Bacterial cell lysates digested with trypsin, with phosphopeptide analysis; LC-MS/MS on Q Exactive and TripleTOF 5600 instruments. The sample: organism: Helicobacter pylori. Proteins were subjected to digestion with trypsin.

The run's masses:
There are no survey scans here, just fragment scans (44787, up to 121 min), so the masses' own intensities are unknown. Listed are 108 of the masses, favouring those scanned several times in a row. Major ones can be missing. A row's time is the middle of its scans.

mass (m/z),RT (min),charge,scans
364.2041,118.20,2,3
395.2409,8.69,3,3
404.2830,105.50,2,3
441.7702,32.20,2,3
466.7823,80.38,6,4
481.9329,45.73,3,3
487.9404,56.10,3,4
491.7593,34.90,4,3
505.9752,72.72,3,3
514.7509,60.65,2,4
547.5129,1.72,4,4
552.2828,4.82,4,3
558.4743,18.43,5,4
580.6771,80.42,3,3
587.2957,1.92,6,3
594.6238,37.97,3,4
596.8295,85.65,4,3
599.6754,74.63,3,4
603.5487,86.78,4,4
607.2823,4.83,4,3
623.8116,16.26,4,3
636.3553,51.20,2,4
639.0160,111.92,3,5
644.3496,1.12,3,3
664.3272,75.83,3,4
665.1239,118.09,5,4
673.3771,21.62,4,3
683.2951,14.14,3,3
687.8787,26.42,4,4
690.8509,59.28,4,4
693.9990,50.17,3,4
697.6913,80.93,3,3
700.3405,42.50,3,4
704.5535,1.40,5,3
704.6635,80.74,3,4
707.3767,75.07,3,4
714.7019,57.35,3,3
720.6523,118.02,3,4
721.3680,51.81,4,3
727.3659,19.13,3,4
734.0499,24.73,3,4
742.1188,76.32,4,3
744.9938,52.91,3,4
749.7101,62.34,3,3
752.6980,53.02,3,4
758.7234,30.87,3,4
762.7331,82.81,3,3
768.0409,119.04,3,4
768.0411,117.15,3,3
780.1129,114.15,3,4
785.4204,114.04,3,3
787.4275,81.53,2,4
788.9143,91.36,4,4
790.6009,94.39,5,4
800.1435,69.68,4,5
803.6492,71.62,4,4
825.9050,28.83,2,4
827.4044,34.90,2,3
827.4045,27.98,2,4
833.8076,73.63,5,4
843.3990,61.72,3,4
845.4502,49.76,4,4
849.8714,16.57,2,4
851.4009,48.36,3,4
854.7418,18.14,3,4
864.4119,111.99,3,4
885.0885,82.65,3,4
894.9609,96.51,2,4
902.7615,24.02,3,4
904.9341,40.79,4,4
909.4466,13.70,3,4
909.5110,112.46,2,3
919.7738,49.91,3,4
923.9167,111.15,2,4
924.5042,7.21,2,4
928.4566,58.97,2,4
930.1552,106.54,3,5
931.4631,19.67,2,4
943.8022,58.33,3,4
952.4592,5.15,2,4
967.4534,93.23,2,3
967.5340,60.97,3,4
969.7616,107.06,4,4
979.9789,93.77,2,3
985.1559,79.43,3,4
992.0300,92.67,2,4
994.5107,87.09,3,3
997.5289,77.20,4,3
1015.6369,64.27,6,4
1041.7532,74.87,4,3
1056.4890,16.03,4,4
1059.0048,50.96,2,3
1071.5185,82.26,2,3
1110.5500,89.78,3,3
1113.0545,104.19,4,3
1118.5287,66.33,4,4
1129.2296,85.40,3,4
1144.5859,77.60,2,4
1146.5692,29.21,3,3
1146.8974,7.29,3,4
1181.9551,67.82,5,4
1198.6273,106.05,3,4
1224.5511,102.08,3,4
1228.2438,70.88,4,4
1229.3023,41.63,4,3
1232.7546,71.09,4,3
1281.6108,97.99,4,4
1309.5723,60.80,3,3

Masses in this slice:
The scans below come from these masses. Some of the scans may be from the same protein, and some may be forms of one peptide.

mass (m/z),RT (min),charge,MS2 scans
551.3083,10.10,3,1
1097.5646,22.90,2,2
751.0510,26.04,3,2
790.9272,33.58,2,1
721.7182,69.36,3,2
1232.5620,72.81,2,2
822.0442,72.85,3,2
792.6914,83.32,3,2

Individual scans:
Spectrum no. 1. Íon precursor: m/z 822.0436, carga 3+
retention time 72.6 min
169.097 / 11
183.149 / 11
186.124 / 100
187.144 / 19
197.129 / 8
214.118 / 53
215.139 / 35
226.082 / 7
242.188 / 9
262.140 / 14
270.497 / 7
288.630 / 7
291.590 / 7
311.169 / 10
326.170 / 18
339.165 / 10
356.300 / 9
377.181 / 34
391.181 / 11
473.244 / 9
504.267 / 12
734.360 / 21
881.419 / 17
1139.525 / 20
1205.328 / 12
Candidate: NVYFPLDAYNEEQFETLEDK
Probability: 0.90
Source protein: MFS transporter (C2842_06105, A0AAC8SBA6)
Fragment ions:
186.12: a2+
187.14: int. TL-CO
197.13: int. TL-H2O
214.12: b2+
215.14: int. TL
262.14: y2+
326.17: int. PLD
377.18: b3+
391.18: y3+
473.24: int. FPLD
504.27: y4+
881.42: y7+

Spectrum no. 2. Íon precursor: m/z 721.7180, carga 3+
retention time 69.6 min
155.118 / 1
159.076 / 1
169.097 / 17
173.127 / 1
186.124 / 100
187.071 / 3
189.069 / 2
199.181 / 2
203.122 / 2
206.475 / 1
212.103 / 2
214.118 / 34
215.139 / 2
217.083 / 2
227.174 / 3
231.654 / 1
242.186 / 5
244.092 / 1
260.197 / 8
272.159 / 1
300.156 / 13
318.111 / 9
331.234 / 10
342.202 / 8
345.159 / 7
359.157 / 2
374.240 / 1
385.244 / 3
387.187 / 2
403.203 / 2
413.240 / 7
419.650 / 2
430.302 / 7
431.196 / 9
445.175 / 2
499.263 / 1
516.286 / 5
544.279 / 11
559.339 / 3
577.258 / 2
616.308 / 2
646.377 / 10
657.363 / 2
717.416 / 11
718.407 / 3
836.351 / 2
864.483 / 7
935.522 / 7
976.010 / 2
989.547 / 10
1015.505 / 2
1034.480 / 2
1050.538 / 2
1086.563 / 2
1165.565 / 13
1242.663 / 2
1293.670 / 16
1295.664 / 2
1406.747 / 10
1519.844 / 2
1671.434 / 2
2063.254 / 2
Candidate: NVMGELLIKDDAFASEVALK
Probability: 0.99
Source protein: Uncharacterized protein (C2842_04995, A0AAC8N0R0)
Fragment ions:
159.08: int. AS
186.12: a2+
187.07: int. GE
189.07: int. MG
199.18: int. LL-CO
214.12: b2+
217.08: int. SE
227.17: int. LL
242.19: y2-H2O+
260.20: y2+
300.16: int. GEL
318.11: int. MGE
331.23: y3+
345.16: b3+
359.16: int. KDD
387.19: int. ASEV
413.24: int. GELL
430.30: y4+
431.20: int. MGEL
559.34: y5+
646.38: y6+
717.42: y7+
718.41: y7+ M+1
864.48: y8+
935.52: y9+
1050.54: y10+
1165.57: y11+
1293.67: y12+
1406.75: y13+
1519.84: y14+

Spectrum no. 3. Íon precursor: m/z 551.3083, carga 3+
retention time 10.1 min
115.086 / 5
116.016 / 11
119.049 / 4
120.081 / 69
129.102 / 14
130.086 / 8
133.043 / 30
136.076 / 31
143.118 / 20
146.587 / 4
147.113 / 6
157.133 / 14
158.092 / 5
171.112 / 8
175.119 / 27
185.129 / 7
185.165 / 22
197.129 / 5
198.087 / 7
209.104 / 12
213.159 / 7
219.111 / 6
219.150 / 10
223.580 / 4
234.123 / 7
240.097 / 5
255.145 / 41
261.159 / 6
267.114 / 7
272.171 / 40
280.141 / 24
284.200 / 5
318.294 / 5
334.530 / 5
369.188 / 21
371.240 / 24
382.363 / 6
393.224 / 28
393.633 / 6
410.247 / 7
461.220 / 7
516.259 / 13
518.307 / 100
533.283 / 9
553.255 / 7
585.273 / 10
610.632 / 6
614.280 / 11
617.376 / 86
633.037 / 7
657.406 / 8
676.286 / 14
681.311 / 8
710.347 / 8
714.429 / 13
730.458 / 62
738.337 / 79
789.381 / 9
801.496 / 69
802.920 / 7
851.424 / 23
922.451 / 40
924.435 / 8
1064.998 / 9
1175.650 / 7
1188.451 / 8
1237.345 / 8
Candidate: HAALC(+57.02)QGLALVFVPR
Probability: 0.99
Source protein: Ribonuclease P protein component (rnpA, P55997)
Fragment ions:
120.08: F immonium
133.04: C(cam) immonium
143.12: int. GL-CO
157.13: int. AL-CO
158.09: y1-NH3+
171.11: int. GL
175.12: y1+
185.13: int. AL
185.17: int. LV-CO
197.13: int. VP
209.10: b2+
213.16: int. LV
255.15: y2-NH3+
272.17: y2+
280.14: b3+
284.20: int. ALV
371.24: y3+
393.22: b4+
518.31: y4+
553.26: b5+
617.38: y5+
681.31: b6+
710.35: a7+
730.46: y6+
738.34: b7+
801.50: y7+
851.42: b8+
922.45: b9+

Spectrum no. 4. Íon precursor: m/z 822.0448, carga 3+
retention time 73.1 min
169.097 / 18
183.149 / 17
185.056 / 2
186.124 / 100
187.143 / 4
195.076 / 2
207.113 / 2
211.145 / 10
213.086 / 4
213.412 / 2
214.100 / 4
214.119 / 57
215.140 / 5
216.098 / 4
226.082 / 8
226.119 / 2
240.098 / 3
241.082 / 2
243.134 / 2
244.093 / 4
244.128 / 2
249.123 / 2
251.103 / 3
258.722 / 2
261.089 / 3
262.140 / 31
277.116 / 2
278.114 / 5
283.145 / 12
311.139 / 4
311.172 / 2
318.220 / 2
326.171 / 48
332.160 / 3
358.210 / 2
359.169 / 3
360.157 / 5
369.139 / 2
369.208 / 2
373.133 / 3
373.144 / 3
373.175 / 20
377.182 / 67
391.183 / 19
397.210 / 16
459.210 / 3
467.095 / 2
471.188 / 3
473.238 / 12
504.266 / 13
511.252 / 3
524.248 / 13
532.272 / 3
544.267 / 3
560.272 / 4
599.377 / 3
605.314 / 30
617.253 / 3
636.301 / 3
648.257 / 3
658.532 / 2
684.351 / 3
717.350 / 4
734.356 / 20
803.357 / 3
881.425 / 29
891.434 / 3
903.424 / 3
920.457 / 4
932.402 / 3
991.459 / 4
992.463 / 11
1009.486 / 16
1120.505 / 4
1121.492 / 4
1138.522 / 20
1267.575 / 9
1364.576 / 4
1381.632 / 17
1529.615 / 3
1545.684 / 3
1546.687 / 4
The same precursor as scan 1. Shared peaks include scan 1's b2+, b3+, y2+, y3+, y4+ and y7+.
Candidate: NVYFPLDAYNEEQFETLEDK
Probability: 0.99
Source protein: MFS transporter (C2842_06105, A0AAC8SBA6)
Fragment ions:
183.15: int. PL-CO
186.12: a2+
187.14: int. TL-CO
211.15: int. PL
214.12: b2+
215.14: int. TL
216.10: int. NE-CO
226.08: int. NE-H2O
243.13: int. LE
244.09: int. NE
244.13: y2-H2O+
249.12: int. FE-CO
262.14: y2+
277.12: int. FE
278.11: int. YN
283.15: int. YF-CO
311.14: int. YF
326.17: int. PLD
358.21: int. FPL
359.17: b3-H2O+
360.16: b3-NH3+
373.13: int. NEE
373.18: y3-H2O+
377.18: b3+
391.18: y3+
397.21: int. PLDA
459.21: int. TLED
473.24: int. FPLD
504.27: y4+
524.25: b4+
560.27: int. PLDAY
605.31: y5+
734.36: y6+
881.43: y7+
903.42: b8-NH3+
920.46: b8+
992.46: y8-NH3+
1009.49: y8+
1120.51: y9-H2O+
1121.49: y9-NH3+
1138.52: y9+
1267.58: y10+
1364.58: y11-NH3+

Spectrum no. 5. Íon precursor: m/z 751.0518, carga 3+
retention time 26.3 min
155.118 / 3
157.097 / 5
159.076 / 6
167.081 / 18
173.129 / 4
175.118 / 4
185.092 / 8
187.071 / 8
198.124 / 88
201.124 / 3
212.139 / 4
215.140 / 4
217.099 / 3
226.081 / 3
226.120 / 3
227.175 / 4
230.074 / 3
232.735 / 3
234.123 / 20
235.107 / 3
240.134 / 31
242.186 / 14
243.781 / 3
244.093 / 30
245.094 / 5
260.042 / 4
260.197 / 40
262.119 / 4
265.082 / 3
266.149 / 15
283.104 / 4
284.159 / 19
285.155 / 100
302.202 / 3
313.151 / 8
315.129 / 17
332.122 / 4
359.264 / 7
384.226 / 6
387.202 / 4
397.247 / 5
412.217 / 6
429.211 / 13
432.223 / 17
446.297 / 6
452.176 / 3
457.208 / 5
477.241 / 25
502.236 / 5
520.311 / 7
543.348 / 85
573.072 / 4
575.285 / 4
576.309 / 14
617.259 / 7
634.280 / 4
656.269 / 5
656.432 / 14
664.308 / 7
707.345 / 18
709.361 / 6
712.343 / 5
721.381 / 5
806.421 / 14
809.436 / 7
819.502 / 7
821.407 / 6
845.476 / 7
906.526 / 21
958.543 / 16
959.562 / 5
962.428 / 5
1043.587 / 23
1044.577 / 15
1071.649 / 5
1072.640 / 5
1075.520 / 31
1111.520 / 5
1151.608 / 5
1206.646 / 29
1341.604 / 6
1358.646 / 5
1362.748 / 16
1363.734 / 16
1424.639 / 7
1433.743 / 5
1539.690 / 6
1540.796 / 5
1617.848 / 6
Candidate: (+57.02)-INFSDPSAGVYHSYIPSVLK
Probability: 0.75
Source protein: Uncharacterized protein (C2842_04995, A0AAC8N0R0), if the peptide is right
Fragment ions:
215.14: y4-NH3++
242.19: y2-H2O+
260.20: y2+
266.15: int. PSV-H2O
284.16: int. PSV
285.16: b2+
313.15: int. PSAG
359.26: y3+
397.25: int. IPSV
412.22: int. PSAGV
432.22: b3+
446.30: y4+
543.35: y5+
575.29: int. PSAGVY
617.26: b5-NH3+
634.28: b5+
656.43: y6+
664.31: b12-H2O++
809.44: y15++
819.50: y7+
906.53: y8+
1043.59: y9+
1044.58: y9+ M+1
1206.65: y10+
1362.75: y12+
1363.73: y12+ M+1
1617.85: y15+

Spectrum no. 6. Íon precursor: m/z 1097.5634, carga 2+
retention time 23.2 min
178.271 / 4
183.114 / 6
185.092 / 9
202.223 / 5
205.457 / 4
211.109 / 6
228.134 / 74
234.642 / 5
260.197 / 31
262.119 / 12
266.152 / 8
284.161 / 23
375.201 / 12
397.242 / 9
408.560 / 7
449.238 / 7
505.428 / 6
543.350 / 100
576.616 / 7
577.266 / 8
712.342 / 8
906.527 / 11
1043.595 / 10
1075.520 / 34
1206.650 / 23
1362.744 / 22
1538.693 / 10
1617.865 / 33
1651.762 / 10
Candidate: INFSDPSAGVYHSYIPSVLK
Probability: 0.99
Source protein: Uncharacterized protein (C2842_04995, A0AAC8N0R0)
Fragment ions:
185.09: int. PS
211.11: b2-NH3+
228.13: b2+
260.20: y2+
262.12: int. NF
266.15: int. PSV-H2O
284.16: int. PSV
375.20: b3+
397.24: int. IPSV
543.35: y5+
577.27: b5+
906.53: y8+
1043.60: y9+
1206.65: y10+
1362.74: y12+
1538.69: b14+
1617.87: y15+
1651.76: b15+

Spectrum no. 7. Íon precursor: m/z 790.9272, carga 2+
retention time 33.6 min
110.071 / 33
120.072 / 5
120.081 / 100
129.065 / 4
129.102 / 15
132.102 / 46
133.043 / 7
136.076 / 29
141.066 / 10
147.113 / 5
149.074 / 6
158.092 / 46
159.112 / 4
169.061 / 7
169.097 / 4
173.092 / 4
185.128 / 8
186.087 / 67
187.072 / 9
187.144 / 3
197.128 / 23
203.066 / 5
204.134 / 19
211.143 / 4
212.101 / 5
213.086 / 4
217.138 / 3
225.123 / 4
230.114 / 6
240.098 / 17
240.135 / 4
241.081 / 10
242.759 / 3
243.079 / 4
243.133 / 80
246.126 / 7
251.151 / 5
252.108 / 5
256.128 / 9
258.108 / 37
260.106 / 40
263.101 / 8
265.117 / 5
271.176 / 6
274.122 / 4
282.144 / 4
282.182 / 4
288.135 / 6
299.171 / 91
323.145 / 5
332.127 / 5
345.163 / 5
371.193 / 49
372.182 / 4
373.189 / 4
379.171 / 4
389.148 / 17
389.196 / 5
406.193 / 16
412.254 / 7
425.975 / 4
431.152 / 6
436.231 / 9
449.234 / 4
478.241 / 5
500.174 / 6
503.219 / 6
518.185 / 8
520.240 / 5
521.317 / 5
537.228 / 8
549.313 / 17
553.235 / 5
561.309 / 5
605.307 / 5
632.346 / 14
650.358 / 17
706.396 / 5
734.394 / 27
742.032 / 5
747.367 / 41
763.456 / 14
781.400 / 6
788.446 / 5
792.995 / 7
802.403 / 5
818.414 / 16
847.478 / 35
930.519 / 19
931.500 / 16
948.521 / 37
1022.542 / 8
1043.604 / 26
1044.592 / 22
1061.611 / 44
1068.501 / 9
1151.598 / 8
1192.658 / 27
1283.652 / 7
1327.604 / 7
Candidate: NAILANHITLMQEL
Probability: 0.99
Source protein: Uncharacterized protein (C2842_04995, A0AAC8N0R0)
Fragment ions:
110.07: H immonium
132.10: y1+
158.09: a2+
169.06: b2-NH3+
185.13: int. AI
186.09: b2+
230.11: int. QE-CO
240.10: int. QE-H2O
243.13: y2-H2O+
251.15: int. HI
252.11: int. NH
258.11: int. QE
260.11: int. MQ
271.18: a3+
282.14: b3-NH3+
299.17: b3+
323.15: int. ANH
371.19: y3-H2O+
373.19: int. LMQ
389.15: int. MQE
412.25: b4+
436.23: int. LANH
503.22: y4-NH3+
520.24: y4+
706.40: a7+
734.39: b7+
847.48: b8+
930.52: b9-H2O+
931.50: b9-NH3+
948.52: b9+
1043.60: b10-H2O+
1044.59: b10-NH3+
1061.61: b10+
1151.60: y10-H2O+
1192.66: b11+

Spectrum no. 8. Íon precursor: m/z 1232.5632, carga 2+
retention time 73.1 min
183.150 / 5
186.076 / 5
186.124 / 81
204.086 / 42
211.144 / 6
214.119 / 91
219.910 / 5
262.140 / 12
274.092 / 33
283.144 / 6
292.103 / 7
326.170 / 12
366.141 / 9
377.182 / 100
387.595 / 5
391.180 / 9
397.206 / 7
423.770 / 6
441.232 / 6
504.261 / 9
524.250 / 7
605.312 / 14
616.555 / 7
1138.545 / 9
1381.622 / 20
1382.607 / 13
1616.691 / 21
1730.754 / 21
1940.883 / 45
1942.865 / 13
The same neutral mass as scan 4, at another charge and at about the same time. Shared peaks include scan 4's b2+, b3+, b4+, y2+, y3+, y4+, y5+ and y9+.
Candidate: NVYFPLDAYNEEQFETLEDK
Probability: 0.99
Source protein: MFS transporter (C2842_06105, A0AAC8SBA6)
Fragment ions:
183.15: int. PL-CO
186.12: a2+
211.14: int. PL
214.12: b2+
262.14: y2+
326.17: int. PLD
377.18: b3+
391.18: y3+
397.21: int. PLDA
504.26: y4+
524.25: b4+
605.31: y5+
1138.55: y9+
1381.62: y11+
1382.61: y11+ M+1
1730.75: b14+
1940.88: y16+
1942.87: b16-H2O+

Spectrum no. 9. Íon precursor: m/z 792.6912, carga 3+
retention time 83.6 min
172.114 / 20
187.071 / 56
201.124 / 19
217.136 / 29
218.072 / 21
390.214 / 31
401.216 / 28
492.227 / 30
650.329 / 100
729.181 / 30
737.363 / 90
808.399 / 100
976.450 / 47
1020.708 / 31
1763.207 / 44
Candidate: DADGLWEGHDIMEVASPYGWK
Probability: 0.90
Source protein: NAD-dependent protein deacylase (cobB, A0AB74KLE8)
Fragment ions:
187.07: b2+
390.21: y3+
650.33: y5+
737.36: y6+
808.40: y7+

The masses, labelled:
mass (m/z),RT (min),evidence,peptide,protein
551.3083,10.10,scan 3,HAALC(+57.02)QGLALVFVPR,rnpA
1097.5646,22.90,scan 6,INFSDPSAGVYHSYIPSVLK,Uncharacterized protein (A0AAC8N0R0)
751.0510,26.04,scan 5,(+57.02)-INFSDPSAGVYHSYIPSVLK (uncertain),"Uncharacterized protein (A0AAC8N0R0), if the peptide is right"
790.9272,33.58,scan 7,NAILANHITLMQEL,Uncharacterized protein (A0AAC8N0R0)
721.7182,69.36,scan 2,NVMGELLIKDDAFASEVALK,Uncharacterized protein (A0AAC8N0R0)
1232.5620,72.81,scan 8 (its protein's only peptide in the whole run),NVYFPLDAYNEEQFETLEDK,MFS transporter (A0AAC8SBA6) (rests on one peptide)
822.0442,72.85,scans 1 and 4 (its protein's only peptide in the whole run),NVYFPLDAYNEEQFETLEDK,MFS transporter (A0AAC8SBA6) (rests on one peptide)
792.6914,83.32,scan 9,DADGLWEGHDIMEVASPYGWK,cobB

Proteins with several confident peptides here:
- Scans 2, 6 and 7: 3 peptides of Uncharacterized protein (C2842_04995, A0AAC8N0R0). These scans cover residues 105-124, 136-155 and 340-353 of its 353 residues. Scan 5 may belong here too.